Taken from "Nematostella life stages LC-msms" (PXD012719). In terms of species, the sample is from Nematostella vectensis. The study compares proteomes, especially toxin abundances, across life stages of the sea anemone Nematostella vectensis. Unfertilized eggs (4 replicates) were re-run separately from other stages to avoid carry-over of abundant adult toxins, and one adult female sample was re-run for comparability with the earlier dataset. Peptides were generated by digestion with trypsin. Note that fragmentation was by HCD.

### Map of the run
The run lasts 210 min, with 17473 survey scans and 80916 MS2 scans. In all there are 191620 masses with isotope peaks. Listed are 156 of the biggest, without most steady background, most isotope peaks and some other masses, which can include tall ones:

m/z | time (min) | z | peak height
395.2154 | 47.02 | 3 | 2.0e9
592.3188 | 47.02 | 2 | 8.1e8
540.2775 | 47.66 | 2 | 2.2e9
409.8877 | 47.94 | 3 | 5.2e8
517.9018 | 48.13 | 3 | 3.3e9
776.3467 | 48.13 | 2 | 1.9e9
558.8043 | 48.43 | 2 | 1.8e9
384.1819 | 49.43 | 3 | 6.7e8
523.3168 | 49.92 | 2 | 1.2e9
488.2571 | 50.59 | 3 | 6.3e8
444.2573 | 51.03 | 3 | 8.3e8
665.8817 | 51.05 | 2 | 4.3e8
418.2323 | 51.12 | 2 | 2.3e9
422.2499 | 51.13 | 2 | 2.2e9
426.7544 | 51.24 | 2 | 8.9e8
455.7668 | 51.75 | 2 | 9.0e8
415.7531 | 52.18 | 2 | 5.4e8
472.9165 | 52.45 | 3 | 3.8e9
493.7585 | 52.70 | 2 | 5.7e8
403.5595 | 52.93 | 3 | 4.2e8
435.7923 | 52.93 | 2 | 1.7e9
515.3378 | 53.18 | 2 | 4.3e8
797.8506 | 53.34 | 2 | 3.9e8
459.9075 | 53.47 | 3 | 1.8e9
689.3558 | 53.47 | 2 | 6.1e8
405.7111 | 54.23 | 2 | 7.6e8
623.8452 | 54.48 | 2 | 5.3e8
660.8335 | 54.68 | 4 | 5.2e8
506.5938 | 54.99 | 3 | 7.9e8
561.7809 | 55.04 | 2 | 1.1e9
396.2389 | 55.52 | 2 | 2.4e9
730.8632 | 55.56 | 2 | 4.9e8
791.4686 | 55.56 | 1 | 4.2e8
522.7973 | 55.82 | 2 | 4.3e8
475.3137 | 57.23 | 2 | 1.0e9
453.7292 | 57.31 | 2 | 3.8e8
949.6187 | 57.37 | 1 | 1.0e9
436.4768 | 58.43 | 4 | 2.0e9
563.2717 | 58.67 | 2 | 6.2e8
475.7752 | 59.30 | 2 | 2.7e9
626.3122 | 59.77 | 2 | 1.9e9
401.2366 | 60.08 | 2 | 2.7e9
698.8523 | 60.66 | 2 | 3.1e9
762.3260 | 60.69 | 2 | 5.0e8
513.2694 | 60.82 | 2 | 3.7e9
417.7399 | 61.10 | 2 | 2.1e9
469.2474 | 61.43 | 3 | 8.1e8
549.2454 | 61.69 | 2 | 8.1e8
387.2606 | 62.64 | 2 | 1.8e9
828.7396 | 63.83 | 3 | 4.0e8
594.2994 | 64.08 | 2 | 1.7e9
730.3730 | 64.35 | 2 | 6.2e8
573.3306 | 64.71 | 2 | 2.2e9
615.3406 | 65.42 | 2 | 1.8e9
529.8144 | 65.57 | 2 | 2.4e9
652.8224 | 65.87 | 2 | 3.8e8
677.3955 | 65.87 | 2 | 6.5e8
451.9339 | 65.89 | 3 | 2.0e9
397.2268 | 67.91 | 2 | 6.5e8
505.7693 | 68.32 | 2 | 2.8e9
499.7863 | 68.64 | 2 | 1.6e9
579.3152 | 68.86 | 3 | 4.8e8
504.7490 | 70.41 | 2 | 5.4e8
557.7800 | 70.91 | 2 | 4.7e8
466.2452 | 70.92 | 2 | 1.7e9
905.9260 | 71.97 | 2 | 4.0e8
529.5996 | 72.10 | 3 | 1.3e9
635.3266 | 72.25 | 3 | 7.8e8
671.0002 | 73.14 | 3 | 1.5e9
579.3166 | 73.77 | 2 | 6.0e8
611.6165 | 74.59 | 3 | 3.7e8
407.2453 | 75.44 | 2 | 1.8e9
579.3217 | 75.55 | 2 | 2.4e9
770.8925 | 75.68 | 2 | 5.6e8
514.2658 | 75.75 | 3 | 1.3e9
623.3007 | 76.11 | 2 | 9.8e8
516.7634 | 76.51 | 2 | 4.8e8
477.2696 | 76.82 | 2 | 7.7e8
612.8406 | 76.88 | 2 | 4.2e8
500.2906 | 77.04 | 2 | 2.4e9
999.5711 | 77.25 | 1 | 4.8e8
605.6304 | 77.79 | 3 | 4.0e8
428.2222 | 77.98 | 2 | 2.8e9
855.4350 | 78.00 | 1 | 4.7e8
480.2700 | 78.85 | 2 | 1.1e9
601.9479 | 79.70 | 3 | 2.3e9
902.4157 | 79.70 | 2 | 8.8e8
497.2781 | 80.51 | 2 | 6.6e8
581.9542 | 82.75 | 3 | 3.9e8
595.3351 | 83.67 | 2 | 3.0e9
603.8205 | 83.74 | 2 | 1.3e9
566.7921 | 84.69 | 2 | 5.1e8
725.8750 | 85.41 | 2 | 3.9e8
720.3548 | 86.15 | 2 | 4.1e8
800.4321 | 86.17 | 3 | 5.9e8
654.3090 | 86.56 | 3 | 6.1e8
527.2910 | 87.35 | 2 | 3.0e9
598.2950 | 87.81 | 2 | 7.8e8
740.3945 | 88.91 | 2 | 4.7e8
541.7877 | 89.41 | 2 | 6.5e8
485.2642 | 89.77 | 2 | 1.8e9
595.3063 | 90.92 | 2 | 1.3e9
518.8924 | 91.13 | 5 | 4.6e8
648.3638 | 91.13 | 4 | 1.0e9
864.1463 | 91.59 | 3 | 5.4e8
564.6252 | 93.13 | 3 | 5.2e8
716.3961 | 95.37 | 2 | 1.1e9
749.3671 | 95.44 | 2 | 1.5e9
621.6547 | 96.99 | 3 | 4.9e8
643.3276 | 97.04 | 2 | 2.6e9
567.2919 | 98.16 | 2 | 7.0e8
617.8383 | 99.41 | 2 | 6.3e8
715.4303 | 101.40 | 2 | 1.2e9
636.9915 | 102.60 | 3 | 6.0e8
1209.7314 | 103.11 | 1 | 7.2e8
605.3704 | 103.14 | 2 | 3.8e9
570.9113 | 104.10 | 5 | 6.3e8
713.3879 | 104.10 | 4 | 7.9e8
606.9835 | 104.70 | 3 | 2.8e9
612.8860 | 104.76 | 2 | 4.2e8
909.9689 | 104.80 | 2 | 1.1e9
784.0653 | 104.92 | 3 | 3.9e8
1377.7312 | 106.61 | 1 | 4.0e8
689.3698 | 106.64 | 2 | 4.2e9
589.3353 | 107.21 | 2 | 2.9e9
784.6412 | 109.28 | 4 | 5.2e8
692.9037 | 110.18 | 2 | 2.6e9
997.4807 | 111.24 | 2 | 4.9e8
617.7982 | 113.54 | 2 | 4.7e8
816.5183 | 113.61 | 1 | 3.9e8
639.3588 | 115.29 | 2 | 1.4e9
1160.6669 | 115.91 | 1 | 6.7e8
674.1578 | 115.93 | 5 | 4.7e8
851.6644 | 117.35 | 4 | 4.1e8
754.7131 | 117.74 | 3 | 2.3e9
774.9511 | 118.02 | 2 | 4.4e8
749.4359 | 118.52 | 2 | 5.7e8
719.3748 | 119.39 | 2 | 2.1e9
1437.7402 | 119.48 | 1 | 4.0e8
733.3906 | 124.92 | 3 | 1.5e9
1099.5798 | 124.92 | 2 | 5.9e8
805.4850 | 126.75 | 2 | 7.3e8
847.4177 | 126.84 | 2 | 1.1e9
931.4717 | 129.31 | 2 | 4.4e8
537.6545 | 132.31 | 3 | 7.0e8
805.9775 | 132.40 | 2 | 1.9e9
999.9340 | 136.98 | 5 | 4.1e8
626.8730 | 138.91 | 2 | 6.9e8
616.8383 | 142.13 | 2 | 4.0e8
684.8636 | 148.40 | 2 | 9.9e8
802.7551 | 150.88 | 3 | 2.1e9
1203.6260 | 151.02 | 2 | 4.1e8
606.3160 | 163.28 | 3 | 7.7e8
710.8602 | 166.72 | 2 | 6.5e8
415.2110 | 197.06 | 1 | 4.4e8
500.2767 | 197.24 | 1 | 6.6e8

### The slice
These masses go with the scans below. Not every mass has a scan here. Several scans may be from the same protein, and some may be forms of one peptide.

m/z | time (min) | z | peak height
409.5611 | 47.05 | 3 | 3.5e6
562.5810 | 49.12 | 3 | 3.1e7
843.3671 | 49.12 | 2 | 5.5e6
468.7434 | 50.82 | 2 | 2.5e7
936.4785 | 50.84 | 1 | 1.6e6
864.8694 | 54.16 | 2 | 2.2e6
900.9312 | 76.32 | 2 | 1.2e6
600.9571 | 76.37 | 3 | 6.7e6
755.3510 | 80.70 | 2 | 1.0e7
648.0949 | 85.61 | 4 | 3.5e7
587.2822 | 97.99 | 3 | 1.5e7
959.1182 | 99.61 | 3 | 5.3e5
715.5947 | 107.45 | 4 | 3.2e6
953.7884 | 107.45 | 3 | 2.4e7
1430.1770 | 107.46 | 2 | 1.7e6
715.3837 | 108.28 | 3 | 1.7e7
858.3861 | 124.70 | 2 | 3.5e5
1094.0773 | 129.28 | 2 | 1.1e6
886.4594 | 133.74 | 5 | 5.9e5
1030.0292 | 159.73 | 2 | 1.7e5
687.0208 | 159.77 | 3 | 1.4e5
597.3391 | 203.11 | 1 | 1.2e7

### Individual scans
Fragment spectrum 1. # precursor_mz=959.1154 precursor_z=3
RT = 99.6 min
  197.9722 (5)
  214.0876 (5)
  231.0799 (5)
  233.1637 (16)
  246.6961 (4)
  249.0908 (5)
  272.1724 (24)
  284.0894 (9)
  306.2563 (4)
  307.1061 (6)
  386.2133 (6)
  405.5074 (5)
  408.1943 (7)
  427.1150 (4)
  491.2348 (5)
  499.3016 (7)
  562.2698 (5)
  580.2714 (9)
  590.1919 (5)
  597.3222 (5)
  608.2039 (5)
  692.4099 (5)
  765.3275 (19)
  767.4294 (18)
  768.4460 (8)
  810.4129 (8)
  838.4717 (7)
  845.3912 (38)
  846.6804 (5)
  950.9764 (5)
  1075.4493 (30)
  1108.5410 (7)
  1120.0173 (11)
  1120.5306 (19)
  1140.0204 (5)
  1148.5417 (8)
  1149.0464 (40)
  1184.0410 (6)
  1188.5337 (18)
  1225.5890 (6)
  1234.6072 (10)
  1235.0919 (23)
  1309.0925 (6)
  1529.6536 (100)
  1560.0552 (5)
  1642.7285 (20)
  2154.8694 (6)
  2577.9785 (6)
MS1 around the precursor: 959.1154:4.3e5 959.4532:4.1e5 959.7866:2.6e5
Interpreted peaks: internal M[Oxidation]T-H2O 231.0799, a2 233.1637, internal M[Oxidation]T 249.0908, y2 272.1724, y3 386.2133, b3 408.1943, b4-H2O 491.2348, y4 499.3016, b5-H2O 562.2698, b5 580.2714, internal PLEEK 597.3222, y13 2+ 765.3275, y7 845.3912, y9 1075.4493, y19 2+ 1120.0173, y20-NH3 2+ 1140.0204, y20 2+ 1148.5417, y21 2+ 1184.0410, y10 1188.5337, y22-H2O 2+ 1225.5890, y22 2+ 1234.6072, y13 1529.6536, y14 1642.7285
Likeliest peptide: LFM[Oxidation]TAGPLEEKLPEDIDDGC[Carbamidomethyl]EINPR (0.90)
Protein: Tr-type G domain-containing protein (NEMVEDRAFT_v1g162182, A7RSB9)

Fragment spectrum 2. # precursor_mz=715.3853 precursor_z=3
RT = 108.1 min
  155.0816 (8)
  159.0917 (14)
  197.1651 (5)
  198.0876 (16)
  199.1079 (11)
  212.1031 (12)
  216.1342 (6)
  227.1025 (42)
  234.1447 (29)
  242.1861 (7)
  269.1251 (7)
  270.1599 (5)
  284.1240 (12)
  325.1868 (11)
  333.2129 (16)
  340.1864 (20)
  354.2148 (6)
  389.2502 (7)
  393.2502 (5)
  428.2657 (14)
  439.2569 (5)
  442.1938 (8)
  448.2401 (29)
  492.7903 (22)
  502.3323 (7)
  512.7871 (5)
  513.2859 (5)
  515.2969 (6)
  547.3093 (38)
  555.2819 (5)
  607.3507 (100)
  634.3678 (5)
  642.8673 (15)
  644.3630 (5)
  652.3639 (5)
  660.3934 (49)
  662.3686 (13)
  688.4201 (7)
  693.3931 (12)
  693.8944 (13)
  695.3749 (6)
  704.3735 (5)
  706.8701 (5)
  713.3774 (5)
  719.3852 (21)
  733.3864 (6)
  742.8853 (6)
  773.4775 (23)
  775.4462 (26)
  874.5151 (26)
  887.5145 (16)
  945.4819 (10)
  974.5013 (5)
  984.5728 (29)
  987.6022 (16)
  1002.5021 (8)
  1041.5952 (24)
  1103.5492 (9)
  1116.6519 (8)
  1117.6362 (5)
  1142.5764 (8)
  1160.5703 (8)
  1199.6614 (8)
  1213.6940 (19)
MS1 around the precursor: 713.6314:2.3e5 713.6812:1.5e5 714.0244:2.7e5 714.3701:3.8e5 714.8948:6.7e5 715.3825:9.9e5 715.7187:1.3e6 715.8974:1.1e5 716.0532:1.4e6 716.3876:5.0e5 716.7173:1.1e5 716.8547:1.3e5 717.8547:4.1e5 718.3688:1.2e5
Interpreted peaks: internal GP 155.0816, immonium W 159.0917, internal PE-CO 199.1079, internal PN 212.1031, y2-H2O 216.1342, internal PE 227.1025, y2 234.1447, b2 242.1861, internal GPN 269.1251, internal GPE 284.1240, internal PNL 325.1868, y3 333.2129, b3 428.2657, internal PEGTG 442.1938, y4 448.2401, y9 2+ 492.7903, y10-NH3 2+ 512.7871, y10-NH3 2+ isotope 513.2859, b4 515.2969, y5 547.3093, a5 634.3678, b5-H2O 644.3630, internal PNLLVD 652.3639, y6 660.3934, b5 662.3686, y14-H2O 2+ 704.3735, y14 2+ 713.3774, b6 719.3852, y15-NH3 2+ 733.3864, b14 2+ 742.8853, y7 773.4775, y8 887.5145, b8 945.4819, y9 984.5728, b9 1002.5021, y10 1041.5952, b10 1103.5492, b11 1160.5703, y12 1199.6614
Likeliest peptide: KIWSFGPEGTGPNLLVDVSK (0.99)
Protein: Tr-type G domain-containing protein (NEMVEDRAFT_v1g162182, A7RSB9)

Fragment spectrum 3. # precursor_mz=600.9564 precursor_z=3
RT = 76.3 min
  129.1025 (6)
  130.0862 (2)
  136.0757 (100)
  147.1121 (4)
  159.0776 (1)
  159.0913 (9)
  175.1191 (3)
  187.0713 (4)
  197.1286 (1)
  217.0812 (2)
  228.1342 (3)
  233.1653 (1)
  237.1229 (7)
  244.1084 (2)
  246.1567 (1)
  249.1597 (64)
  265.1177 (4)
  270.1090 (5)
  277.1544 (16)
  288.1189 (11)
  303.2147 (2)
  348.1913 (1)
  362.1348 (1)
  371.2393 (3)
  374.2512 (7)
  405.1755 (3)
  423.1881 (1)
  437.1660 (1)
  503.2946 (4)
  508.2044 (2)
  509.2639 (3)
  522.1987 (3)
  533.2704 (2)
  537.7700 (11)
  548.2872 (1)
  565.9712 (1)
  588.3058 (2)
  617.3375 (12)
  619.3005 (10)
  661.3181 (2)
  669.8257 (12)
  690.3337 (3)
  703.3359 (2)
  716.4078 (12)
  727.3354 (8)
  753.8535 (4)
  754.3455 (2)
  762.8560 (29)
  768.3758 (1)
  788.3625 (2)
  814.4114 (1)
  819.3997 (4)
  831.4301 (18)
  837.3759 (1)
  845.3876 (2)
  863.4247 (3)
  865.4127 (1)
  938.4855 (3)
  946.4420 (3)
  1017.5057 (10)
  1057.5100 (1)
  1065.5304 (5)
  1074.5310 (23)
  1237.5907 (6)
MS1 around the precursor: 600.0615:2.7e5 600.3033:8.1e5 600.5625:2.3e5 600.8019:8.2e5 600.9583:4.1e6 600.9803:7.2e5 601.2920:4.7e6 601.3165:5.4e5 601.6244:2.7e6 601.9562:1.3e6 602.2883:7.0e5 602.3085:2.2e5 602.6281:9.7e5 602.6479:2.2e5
Interpreted peaks: y1-H2O 129.1025, y1-NH3 130.0862, immonium Y 136.0757, y1 147.1121, internal AD-CO 159.0776, immonium W 159.0913, internal AD 187.0713, internal DT 217.0812, internal TY-CO 237.1229, internal GW 244.1084, a2 249.1597, internal TY 265.1177, internal ADT-H2O 270.1090, b2 277.1544, internal ADT 288.1189, y2 303.2147, b3 348.1913, y3 374.2512, internal DTYG 437.1660, y4 503.2946, y8 2+ 509.2639, internal YGWD 522.1987, y9 2+ 537.7700, y5 617.3375, y10 2+ 619.3005, y11-NH3 2+ 661.3181, y11 2+ 669.8257, y6 716.4078, b6 727.3354, y13-H2O 2+ 753.8535, y13-NH3 2+ 754.3455, y13 2+ 762.8560, y7-NH3 814.4114, y14 2+ 819.3997, y7 831.4301, y8 1017.5057, y9-NH3 1057.5100, y9 1074.5310, y10 1237.5907
Likeliest peptide: YLADTYGWDVNEARK (0.99)
Protein: Tr-type G domain-containing protein (NEMVEDRAFT_v1g162182, A7RSB9)

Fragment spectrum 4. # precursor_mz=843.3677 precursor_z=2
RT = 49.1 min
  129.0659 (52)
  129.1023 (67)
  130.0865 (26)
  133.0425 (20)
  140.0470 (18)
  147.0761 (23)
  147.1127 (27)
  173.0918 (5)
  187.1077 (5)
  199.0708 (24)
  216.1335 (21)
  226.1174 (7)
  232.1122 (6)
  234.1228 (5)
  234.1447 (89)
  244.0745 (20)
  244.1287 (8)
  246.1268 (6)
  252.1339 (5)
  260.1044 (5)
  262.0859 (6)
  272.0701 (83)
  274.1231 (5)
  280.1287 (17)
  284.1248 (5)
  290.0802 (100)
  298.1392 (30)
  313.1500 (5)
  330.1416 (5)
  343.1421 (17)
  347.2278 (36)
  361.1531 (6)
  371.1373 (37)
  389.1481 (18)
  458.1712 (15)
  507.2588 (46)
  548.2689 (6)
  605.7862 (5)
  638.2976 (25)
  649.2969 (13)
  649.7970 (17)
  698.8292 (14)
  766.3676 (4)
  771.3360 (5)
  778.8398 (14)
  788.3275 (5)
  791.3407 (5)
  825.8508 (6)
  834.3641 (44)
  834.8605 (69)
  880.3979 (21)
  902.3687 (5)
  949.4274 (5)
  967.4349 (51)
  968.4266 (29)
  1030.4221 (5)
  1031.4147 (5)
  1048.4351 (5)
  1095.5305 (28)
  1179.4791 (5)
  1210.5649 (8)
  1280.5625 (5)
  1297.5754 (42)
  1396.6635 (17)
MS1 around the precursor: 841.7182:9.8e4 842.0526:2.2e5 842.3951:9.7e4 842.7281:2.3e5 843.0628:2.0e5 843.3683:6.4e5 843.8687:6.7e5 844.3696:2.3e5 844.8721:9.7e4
Interpreted peaks: y1-H2O 129.1023, y1-NH3 130.0865, immonium C(cam) 133.0425, y1 147.1127, internal VS 187.1077, y2-H2O 216.1335, internal C[Carbamidomethyl]V-CO 232.1122, y2 234.1447, internal DK 244.1287, internal C[Carbamidomethyl]L-CO 246.1268, internal C[Carbamidomethyl]V 260.1044, a2 262.0859, b2-H2O 272.0701, internal C[Carbamidomethyl]L 274.1231, b2 290.0802, internal SNQ 330.1416, y3 347.2278, a3 361.1531, b3-H2O 371.1373, b3 389.1481, b4-H2O 458.1712, y4 507.2588, y9 2+ 548.2689, y10 2+ 605.7862, y5 638.2976, y11 2+ 649.2969, y11 2+ isotope 649.7970, y12 2+ 698.8292, y6 766.3676, y13 2+ 778.8398, b7-H2O 788.3275, prec-H2O 2+ 834.3641, prec-NH3 2+ 834.8605, y7 880.3979, b8-H2O 902.3687, y8-H2O 949.4274, y8 967.4349, b9-H2O 1030.4221, b9-NH3 1031.4147, b9 1048.4351, y9 1095.5305, b10 1179.4791, y10 1210.5649, y11-NH3 1280.5625, y11 1297.5754, y12 1396.6635
Likeliest peptide: EC[Carbamidomethyl]VSDKSNQMC[Carbamidomethyl]LSK (0.99)
Protein: Tr-type G domain-containing protein (NEMVEDRAFT_v1g162182, A7RSB9)

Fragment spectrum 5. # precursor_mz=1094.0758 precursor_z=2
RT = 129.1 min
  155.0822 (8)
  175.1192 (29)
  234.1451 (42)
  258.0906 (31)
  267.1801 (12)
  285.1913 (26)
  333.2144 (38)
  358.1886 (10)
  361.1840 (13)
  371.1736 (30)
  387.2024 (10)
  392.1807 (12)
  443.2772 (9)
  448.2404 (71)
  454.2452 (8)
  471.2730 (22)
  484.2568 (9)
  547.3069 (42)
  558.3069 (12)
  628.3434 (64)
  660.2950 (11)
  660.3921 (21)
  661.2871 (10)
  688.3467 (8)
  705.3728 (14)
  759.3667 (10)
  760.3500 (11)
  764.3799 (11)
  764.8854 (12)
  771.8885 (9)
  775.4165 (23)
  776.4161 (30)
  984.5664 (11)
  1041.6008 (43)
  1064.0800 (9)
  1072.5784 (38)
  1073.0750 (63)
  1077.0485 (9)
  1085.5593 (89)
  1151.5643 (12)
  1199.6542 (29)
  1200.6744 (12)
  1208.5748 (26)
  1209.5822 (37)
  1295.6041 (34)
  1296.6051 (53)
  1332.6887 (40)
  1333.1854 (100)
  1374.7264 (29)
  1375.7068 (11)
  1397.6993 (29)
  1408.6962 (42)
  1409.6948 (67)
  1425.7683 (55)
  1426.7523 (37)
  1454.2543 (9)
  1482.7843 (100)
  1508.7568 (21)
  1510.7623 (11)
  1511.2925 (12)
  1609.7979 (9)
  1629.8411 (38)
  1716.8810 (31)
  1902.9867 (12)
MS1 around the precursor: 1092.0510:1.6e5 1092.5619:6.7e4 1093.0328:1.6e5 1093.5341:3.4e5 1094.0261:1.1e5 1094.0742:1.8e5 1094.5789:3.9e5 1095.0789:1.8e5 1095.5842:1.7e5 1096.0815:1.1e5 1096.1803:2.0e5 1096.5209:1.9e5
Compared with scan 2, this peptide measures about 43.00 Da heavier. The peaks in common include that scan's y2, y3, y4, y5, y6, y9, y10 and y12. Shifted by that mass, divided by the ion's charge: that scan's b2 to 285.1913, b3 to 471.2730, b4 to 558.3069, b5 to 705.3728, b14 2+ to 764.3799.
Interpreted peaks: internal GP 155.0822, y2 234.1451, b2-H2O 267.1801, b2 285.1913, y3 333.2144, internal IWS 387.2024, a3 443.2772, y4 448.2404, b3-NH3 454.2452, b3 471.2730, y5 547.3069, b4 558.3069, y6 660.3921, b5-NH3 688.3467, b5 705.3728, b14 2+ 764.3799, b14 2+ isotope 764.8854, y9 984.5664, y10 1041.6008, prec-NH3 2+ 1085.5593, y12 1199.6542, y14 1425.7683, y15 1482.7843, b14-NH3 1510.7623, y16 1629.8411, y17 1716.8810, y18 1902.9867
Likeliest peptide: [Carbamyl]-KIWSFGPEGTGPNLLVDVSK (0.80); or K[Carbamyl]IWSFGPEGTGPNLLVDVSK (0.05)
Positional isomers that this scan does not fully resolve.
Protein: Tr-type G domain-containing protein (NEMVEDRAFT_v1g162182, A7RSB9)

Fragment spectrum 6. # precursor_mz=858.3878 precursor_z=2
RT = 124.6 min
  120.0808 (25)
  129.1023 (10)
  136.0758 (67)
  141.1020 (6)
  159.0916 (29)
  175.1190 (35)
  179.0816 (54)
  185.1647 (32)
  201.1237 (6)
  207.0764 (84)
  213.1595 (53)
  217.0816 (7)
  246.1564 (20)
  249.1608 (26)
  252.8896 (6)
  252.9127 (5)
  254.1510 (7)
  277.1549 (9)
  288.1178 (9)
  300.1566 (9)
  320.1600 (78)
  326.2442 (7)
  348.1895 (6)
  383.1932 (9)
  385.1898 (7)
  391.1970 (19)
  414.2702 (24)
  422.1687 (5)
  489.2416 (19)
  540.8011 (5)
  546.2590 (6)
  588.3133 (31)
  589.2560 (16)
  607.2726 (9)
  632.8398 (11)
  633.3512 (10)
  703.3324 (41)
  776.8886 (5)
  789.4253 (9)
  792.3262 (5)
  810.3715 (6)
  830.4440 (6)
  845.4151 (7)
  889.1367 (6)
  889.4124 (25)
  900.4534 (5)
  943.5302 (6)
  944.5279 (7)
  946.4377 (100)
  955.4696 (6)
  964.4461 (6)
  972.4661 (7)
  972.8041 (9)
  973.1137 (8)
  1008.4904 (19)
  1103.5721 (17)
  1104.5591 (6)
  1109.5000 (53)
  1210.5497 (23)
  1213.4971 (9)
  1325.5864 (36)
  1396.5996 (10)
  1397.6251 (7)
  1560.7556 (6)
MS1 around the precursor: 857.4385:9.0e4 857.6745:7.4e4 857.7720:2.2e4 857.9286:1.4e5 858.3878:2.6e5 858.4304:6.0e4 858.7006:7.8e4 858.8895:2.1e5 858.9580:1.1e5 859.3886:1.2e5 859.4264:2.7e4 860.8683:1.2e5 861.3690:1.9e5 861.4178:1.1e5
Interpreted peaks: immonium Y 136.0758, immonium W 159.0916, y1 175.1190, a1 179.0816, b1 207.0764, internal DT 217.0816, y2 246.1564, internal ADT 288.1178, internal LAD 300.1566, b2 320.1600, b3 391.1970, y4 489.2416, y5 588.3133, b5-H2O 589.2560, b5 607.2726, y6 703.3324, y7 889.4124, y8 946.4377, y9 1109.5000, y10 1210.5497, y11 1325.5864
Likeliest peptide: [Carbamyl]-YLADTYGWDVNEAR (0.90)
Protein: Tr-type G domain-containing protein (NEMVEDRAFT_v1g162182, A7RSB9)

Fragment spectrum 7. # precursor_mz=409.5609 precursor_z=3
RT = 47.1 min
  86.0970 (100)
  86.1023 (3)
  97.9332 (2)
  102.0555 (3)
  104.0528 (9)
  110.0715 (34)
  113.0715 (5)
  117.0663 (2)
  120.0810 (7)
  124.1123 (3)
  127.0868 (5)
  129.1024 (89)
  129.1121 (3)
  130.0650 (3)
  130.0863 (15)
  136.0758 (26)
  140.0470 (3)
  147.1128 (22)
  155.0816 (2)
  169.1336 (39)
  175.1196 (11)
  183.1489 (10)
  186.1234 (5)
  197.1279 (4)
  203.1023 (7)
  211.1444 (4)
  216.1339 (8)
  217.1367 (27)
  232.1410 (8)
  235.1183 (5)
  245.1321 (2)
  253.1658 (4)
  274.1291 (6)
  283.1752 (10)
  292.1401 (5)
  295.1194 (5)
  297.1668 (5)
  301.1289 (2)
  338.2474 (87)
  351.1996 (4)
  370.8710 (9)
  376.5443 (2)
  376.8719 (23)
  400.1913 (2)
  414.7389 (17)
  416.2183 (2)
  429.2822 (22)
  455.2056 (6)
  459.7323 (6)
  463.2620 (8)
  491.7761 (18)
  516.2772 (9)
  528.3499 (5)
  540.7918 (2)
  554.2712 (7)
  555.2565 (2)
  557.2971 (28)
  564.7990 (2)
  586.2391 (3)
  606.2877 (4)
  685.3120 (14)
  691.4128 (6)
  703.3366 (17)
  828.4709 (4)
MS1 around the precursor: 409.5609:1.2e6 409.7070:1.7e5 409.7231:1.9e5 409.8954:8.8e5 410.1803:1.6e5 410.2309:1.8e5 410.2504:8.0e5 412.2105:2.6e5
Interpreted peaks: immonium L/I 86.0970, immonium M 104.0528, immonium H 110.0715, internal GP-CO 127.0868, y1-H2O 129.1024, y1-NH3 130.0863, immonium Y 136.0758, y1 147.1128, internal GP 155.0816, internal VP-CO 169.1336, internal GK 186.1234, internal VP 197.1279, a2 217.1367, internal PH 235.1183, b2 245.1321, internal PGK 283.1752, internal GPH 292.1401, internal HY 301.1289, y7 2+ 414.7389, y4 429.2822, internal GPHY 455.2056, y8 2+ 463.2620, y9 2+ 491.7761, y5 528.3499, b10 2+ 540.7918, y10 2+ 557.2971, y6 691.4128, y7 828.4709
Likeliest peptide: IMGPHYVPGKK (0.99)
Protein: Tr-type G domain-containing protein (NEMVEDRAFT_v1g162182, A7RSB9)

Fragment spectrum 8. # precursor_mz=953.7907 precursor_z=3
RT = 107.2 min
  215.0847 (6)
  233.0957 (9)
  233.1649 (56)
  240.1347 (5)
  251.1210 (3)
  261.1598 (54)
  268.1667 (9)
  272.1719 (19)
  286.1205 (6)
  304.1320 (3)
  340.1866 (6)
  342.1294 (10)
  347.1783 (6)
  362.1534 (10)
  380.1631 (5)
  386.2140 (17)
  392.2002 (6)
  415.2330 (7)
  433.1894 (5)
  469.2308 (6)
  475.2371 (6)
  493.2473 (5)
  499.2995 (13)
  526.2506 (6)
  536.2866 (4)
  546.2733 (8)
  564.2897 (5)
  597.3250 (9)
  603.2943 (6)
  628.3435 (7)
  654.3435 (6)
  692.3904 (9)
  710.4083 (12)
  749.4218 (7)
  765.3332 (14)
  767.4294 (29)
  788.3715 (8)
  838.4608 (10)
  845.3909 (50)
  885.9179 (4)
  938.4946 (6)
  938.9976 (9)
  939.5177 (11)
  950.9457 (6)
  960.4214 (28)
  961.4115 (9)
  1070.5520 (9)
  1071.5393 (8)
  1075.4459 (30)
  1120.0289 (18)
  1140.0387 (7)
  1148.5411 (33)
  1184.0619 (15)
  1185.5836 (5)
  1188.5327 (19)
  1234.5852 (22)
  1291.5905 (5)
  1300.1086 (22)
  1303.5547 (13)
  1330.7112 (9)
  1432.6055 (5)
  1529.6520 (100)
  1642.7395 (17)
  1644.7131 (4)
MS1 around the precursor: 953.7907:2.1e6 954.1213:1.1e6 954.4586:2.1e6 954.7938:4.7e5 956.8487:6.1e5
Relative to scan 1, the neutral mass is about 15.97 Da lighter. Shared peaks include that scan's y10, y13, y13 2+, y14, y19 2+, y20 2+, y21 2+ and y22 2+. Shifted by that mass: that scan's b5 to 564.2897.
Interpreted peaks: internal MT-H2O 215.0847, internal MT 233.0957, a2 233.1649, b2 261.1598, internal GPL 268.1667, y2 272.1719, internal MTA-H2O 286.1205, internal MTA 304.1320, internal PLE 340.1866, internal PED 342.1294, internal FMT-H2O 362.1534, internal FMT 380.1631, y3 386.2140, b3 392.2002, internal PLEE 469.2308, b4-H2O 475.2371, b4 493.2473, y4 499.2995, a5 536.2866, b5-H2O 546.2733, b5 564.2897, internal PLEEK 597.3250, b6-H2O 603.2943, y5 628.3435, internal PLEEKL 710.4083, y13 2+ 765.3332, y6 788.3715, y7 845.3909, y15 2+ 885.9179, y8 960.4214, y9 1075.4459, y19 2+ 1120.0289, y20-NH3 2+ 1140.0387, y20 2+ 1148.5411, y21 2+ 1184.0619, y10 1188.5327, y22 2+ 1234.5852, y23-NH3 2+ 1291.5905, y23 2+ 1300.1086, y11 1303.5547, b12 1330.7112, y12 1432.6055, y13 1529.6520, y14 1642.7395
Likeliest peptide: LFMTAGPLEEKLPEDIDDGC[Carbamidomethyl]EINPR (0.99)
Protein: Tr-type G domain-containing protein (NEMVEDRAFT_v1g162182, A7RSB9)

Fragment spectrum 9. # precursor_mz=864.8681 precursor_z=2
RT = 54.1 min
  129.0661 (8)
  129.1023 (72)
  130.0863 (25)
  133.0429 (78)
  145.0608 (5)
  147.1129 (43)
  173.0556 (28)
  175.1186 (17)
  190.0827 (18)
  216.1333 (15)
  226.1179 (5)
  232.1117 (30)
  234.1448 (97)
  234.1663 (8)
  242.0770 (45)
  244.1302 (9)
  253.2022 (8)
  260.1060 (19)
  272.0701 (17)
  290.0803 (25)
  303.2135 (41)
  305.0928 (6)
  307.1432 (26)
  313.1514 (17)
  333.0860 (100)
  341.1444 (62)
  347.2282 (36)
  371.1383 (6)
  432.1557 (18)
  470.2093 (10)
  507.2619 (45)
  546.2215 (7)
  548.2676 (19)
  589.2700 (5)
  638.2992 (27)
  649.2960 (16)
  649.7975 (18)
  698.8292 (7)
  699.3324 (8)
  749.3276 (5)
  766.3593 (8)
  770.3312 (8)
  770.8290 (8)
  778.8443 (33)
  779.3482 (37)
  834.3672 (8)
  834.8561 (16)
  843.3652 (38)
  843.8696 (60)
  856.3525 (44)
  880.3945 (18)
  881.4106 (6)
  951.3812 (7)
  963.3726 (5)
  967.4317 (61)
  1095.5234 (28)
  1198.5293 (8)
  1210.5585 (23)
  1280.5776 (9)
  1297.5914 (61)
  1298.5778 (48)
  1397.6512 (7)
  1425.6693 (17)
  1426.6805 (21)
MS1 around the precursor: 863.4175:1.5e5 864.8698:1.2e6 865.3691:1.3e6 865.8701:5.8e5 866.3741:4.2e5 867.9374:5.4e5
Compared with scan 4, this peptide measures about 43.00 Da heavier. Shared peaks include that scan's y8, y9, y9 2+, y10, y11, y11 2+, y12 2+ and y13 2+. Moved by the same mass: scan 4's b2 to 333.0860, b3 to 432.1557.
Interpreted peaks: y1-H2O 129.1023, y1-NH3 130.0863, immonium C(cam) 133.0429, a1 145.0608, y1 147.1129, b1 173.0556, y2-H2O 216.1333, internal C[Carbamidomethyl]V-CO 232.1117, y2 234.1448, internal DK 244.1302, internal C[Carbamidomethyl]V 260.1060, a2 305.0928, b2 333.0860, y3 347.2282, b3 432.1557, y4 507.2619, b9 2+ 546.2215, y9 2+ 548.2676, y5 638.2992, y11 2+ 649.2960, y11 2+ isotope 649.7975, y12 2+ 698.8292, y12 2+ isotope 699.3324, y6-NH3 749.3276, y6 766.3593, y13-NH3 2+ 770.3312, y13-NH3 2+ isotope 770.8290, y13 2+ 778.8443, y13 2+ isotope 779.3482, prec-NH3 2+ 856.3525, y7 880.3945, b8 963.3726, y8 967.4317, y9 1095.5234, y10 1210.5585, y11 1297.5914
Likeliest peptide: [Carbamyl]-EC[Carbamidomethyl]VSDKSNQMC[Carbamidomethyl]LSK (0.90)
Protein: Tr-type G domain-containing protein (NEMVEDRAFT_v1g162182, A7RSB9)

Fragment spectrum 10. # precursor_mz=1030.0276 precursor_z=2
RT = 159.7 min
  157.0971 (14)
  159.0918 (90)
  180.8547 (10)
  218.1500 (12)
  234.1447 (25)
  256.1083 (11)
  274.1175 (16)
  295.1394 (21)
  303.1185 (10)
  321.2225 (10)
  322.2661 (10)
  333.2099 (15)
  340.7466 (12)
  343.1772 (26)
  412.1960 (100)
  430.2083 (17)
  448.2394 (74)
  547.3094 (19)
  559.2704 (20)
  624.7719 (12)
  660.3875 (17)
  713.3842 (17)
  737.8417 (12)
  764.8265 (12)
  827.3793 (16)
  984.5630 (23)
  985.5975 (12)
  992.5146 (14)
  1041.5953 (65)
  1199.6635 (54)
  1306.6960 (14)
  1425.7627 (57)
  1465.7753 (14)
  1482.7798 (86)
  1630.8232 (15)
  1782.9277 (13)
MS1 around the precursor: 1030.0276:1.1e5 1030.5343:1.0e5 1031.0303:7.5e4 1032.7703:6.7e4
Compared with scan 2, the neutral mass is about 85.09 Da lighter. Shared peaks include scan 2's y3, y4, y5, y6, y9, y10, y12 and y14 2+. Shifted by that mass: scan 2's b2 to 157.0971 (b1 here), b3 to 343.1772 (b2 here), b4 to 430.2083 (b3 here).
Interpreted peaks: b1 157.0971, immonium W 159.0918, y2 234.1447, internal WS-H2O 256.1083, internal WS 274.1175, y3 333.2099, b2 343.1772, b3-H2O 412.1960, b3 430.2083, y4 448.2394, y5 547.3094, b4-H2O 559.2704, y6 660.3875, y14 2+ 713.3842, y9 984.5630, y10 1041.5953, y12 1199.6635, y14 1425.7627, y15 1482.7798
Likeliest peptide: [Carbamyl]-IWSFGPEGTGPNLLVDVSK (0.90)
Protein: Tr-type G domain-containing protein (NEMVEDRAFT_v1g162182, A7RSB9)

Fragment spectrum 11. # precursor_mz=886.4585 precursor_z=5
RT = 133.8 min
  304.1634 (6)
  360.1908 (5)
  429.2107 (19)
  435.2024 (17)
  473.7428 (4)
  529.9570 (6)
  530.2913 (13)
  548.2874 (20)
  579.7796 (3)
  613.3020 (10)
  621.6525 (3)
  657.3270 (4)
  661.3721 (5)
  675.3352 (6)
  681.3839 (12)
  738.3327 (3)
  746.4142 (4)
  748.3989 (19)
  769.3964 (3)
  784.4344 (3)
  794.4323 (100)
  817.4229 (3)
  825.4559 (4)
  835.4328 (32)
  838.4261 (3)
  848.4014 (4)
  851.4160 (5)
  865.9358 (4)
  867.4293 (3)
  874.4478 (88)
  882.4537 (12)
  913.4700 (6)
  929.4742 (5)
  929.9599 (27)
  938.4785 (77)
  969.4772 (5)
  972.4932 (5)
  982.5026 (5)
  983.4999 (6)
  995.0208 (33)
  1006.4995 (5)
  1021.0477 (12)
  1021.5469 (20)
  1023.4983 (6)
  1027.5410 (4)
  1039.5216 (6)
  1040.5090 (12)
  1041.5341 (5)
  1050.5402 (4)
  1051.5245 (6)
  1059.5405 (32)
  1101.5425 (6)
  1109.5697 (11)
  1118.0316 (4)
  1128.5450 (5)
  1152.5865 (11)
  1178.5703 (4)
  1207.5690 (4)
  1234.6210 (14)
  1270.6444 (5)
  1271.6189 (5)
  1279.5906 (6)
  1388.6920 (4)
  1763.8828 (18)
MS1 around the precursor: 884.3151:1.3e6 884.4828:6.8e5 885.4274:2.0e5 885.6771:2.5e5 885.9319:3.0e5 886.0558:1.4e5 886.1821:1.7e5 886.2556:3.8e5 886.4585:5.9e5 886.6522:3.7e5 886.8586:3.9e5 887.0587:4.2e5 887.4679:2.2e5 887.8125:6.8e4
Interpreted peaks: internal PVY 360.1908, y15 3+ 529.9570, y15 3+ isotope 530.2913, internal PC[Carbamidomethyl]LLE 613.3020, internal PVYSVE 675.3352, y13 2+ 681.3839, b6 738.3327, y15 2+ 794.4323, b7 851.4160, y16-NH3 2+ 865.9358, y16 2+ 874.4478, b15 2+ 882.4537, y17-H2O 2+ 929.4742, y17-NH3 2+ 929.9599, y17 2+ 938.4785, y18 2+ 995.0208, b9 1023.4983, y19-H2O 2+ 1050.5402, y19 2+ 1059.5405, y21 2+ 1152.5865, b15 1763.8828
Likeliest peptide: VLYAC[Carbamidomethyl]MLTAKPC[Carbamidomethyl]LLEPVYSVEIQC[Carbamidomethyl]PESAVGGIYGVLNRR selected as M+2 (0.90)
Protein: Tr-type G domain-containing protein (NEMVEDRAFT_v1g162182, A7RSB9)

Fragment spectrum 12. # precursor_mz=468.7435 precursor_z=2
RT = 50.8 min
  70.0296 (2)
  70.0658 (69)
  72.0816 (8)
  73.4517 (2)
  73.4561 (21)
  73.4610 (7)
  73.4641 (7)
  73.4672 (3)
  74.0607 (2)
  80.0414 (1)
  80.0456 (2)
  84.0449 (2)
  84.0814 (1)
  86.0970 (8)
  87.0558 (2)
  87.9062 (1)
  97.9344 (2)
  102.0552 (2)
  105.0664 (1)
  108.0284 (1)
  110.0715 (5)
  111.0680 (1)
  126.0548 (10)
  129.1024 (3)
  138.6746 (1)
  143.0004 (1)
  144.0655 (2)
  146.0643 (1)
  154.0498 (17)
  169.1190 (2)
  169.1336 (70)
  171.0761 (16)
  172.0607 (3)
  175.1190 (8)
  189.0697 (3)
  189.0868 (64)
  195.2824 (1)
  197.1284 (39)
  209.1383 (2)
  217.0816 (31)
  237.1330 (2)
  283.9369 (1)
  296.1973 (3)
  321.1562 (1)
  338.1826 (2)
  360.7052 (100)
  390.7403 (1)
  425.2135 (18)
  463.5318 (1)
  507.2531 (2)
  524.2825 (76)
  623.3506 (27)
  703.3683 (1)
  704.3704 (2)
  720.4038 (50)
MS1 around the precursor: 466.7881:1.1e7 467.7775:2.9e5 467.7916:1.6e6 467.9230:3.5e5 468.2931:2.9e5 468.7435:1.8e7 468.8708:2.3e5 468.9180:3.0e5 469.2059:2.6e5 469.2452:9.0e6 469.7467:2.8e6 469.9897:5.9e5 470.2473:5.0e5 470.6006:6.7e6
Interpreted peaks: immonium P 70.0658, immonium V 72.0816, immonium E-H2O 84.0449, immonium E 102.0552, internal PV-CO 169.1336, y1 175.1190, a2 189.0868, internal PV 197.1284, b2 217.0816, internal PVV 296.1973, y2-NH3 321.1562, y2 338.1826, y6 2+ 360.7052, y3 425.2135, y4-NH3 507.2531, y4 524.2825, y5 623.3506, y6 720.4038
Likeliest peptide: SEPVVSYR (0.99)
Protein: Tr-type G domain-containing protein (NEMVEDRAFT_v1g162182, A7RSB9)

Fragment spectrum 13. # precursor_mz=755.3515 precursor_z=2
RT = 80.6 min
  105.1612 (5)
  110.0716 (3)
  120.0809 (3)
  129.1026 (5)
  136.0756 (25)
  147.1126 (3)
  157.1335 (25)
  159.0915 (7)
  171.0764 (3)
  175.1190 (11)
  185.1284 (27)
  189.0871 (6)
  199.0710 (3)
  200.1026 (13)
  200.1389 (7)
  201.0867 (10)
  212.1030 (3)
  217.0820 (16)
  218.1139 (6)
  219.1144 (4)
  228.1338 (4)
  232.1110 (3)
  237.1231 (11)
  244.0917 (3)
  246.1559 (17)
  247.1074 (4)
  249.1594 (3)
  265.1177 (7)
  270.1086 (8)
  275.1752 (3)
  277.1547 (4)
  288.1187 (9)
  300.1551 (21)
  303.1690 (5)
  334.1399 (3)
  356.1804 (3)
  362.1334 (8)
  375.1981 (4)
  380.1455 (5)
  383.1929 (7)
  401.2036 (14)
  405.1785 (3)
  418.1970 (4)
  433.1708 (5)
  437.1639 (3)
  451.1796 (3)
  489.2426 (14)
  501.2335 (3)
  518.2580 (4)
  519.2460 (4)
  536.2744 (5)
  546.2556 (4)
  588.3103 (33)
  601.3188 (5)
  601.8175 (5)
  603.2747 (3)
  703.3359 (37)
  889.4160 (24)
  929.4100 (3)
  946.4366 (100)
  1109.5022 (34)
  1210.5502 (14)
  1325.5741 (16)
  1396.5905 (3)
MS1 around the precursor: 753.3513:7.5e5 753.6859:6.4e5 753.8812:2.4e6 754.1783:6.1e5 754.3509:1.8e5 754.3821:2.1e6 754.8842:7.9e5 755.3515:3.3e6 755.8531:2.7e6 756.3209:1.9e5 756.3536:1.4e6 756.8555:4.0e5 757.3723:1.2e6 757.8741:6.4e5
Against scan 6, this peptide measures about 206.07 Da lighter. The peaks in common include scan 6's y4, y5, y6, y7, y8, y9, y10 and y11. Moved by the same mass: that scan's b3 to 185.1284 (b2 here), b5 to 401.2036 (b4 here).
Interpreted peaks: immonium Y 136.0756, a2 157.1335, immonium W 159.0915, y1 175.1190, b2 185.1284, internal DT-CO 189.0871, internal DT-H2O 199.0710, internal EA 201.0867, internal DT 217.0820, internal TY-CO 237.1231, internal NE 244.0917, y2 246.1559, internal TY-H2O 247.1074, internal TY 265.1177, internal ADT-H2O 270.1086, internal ADT 288.1187, b3 300.1551, internal DTY-H2O 362.1334, y3 375.1981, internal DTY 380.1455, b4-H2O 383.1929, b4 401.2036, internal DTYG 437.1639, internal ADTY 451.1796, y4 489.2426, b5-H2O 546.2556, y5 588.3103, b6-H2O 603.2747, y6 703.3359, y7 889.4160, y8-NH3 929.4100, y8 946.4366, y9 1109.5022, y10 1210.5502, y11 1325.5741
Likeliest peptide: LADTYGWDVNEAR (0.99)
Protein: Tr-type G domain-containing protein (NEMVEDRAFT_v1g162182, A7RSB9)

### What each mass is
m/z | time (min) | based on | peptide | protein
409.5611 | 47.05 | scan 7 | IMGPHYVPGKK | Tr-type G domain-containing protein (A7RSB9)
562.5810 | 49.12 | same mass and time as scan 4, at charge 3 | EC[Carbamidomethyl]VSDKSNQMC[Carbamidomethyl]LSK | Tr-type G domain-containing protein (A7RSB9)
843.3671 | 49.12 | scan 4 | EC[Carbamidomethyl]VSDKSNQMC[Carbamidomethyl]LSK | Tr-type G domain-containing protein (A7RSB9)
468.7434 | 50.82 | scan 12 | SEPVVSYR | Tr-type G domain-containing protein (A7RSB9)
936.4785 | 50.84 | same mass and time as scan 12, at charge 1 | SEPVVSYR | Tr-type G domain-containing protein (A7RSB9)
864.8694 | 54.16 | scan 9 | [Carbamyl]-EC[Carbamidomethyl]VSDKSNQMC[Carbamidomethyl]LSK | Tr-type G domain-containing protein (A7RSB9)
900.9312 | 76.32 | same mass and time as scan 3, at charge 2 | YLADTYGWDVNEARK | Tr-type G domain-containing protein (A7RSB9)
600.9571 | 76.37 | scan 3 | YLADTYGWDVNEARK | Tr-type G domain-containing protein (A7RSB9)
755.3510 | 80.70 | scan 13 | LADTYGWDVNEAR | Tr-type G domain-containing protein (A7RSB9)
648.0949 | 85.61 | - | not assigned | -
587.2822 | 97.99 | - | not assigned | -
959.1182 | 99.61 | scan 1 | LFM[Oxidation]TAGPLEEKLPEDIDDGC[Carbamidomethyl]EINPR | Tr-type G domain-containing protein (A7RSB9)
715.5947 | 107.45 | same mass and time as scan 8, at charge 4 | LFMTAGPLEEKLPEDIDDGC[Carbamidomethyl]EINPR | Tr-type G domain-containing protein (A7RSB9)
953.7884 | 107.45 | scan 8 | LFMTAGPLEEKLPEDIDDGC[Carbamidomethyl]EINPR | Tr-type G domain-containing protein (A7RSB9)
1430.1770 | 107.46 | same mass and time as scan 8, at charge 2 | LFMTAGPLEEKLPEDIDDGC[Carbamidomethyl]EINPR | Tr-type G domain-containing protein (A7RSB9)
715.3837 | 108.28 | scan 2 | KIWSFGPEGTGPNLLVDVSK | Tr-type G domain-containing protein (A7RSB9)
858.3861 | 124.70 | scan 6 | [Carbamyl]-YLADTYGWDVNEAR | Tr-type G domain-containing protein (A7RSB9)
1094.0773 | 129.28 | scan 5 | [Carbamyl]-KIWSFGPEGTGPNLLVDVSK (site uncertain) | Tr-type G domain-containing protein (A7RSB9)
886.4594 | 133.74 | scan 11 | VLYAC[Carbamidomethyl]MLTAKPC[Carbamidomethyl]LLEPVYSVEIQC[Carbamidomethyl]PESAVGGIYGVLNRR selected as M+2 | Tr-type G domain-containing protein (A7RSB9)
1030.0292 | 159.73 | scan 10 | [Carbamyl]-IWSFGPEGTGPNLLVDVSK | Tr-type G domain-containing protein (A7RSB9)
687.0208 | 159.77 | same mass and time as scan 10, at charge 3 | [Carbamyl]-IWSFGPEGTGPNLLVDVSK | Tr-type G domain-containing protein (A7RSB9)
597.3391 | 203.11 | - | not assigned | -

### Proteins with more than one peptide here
- Scans 1, 2, 3, 4, 5, 6, 7, 8, 9, 10, 11, 12 and 13: 10 peptides of Tr-type G domain-containing protein (NEMVEDRAFT_v1g162182, A7RSB9). These scans cover residues 401-411, 545-566, 574-598, 607-640 and 701-739 of its 831 residues.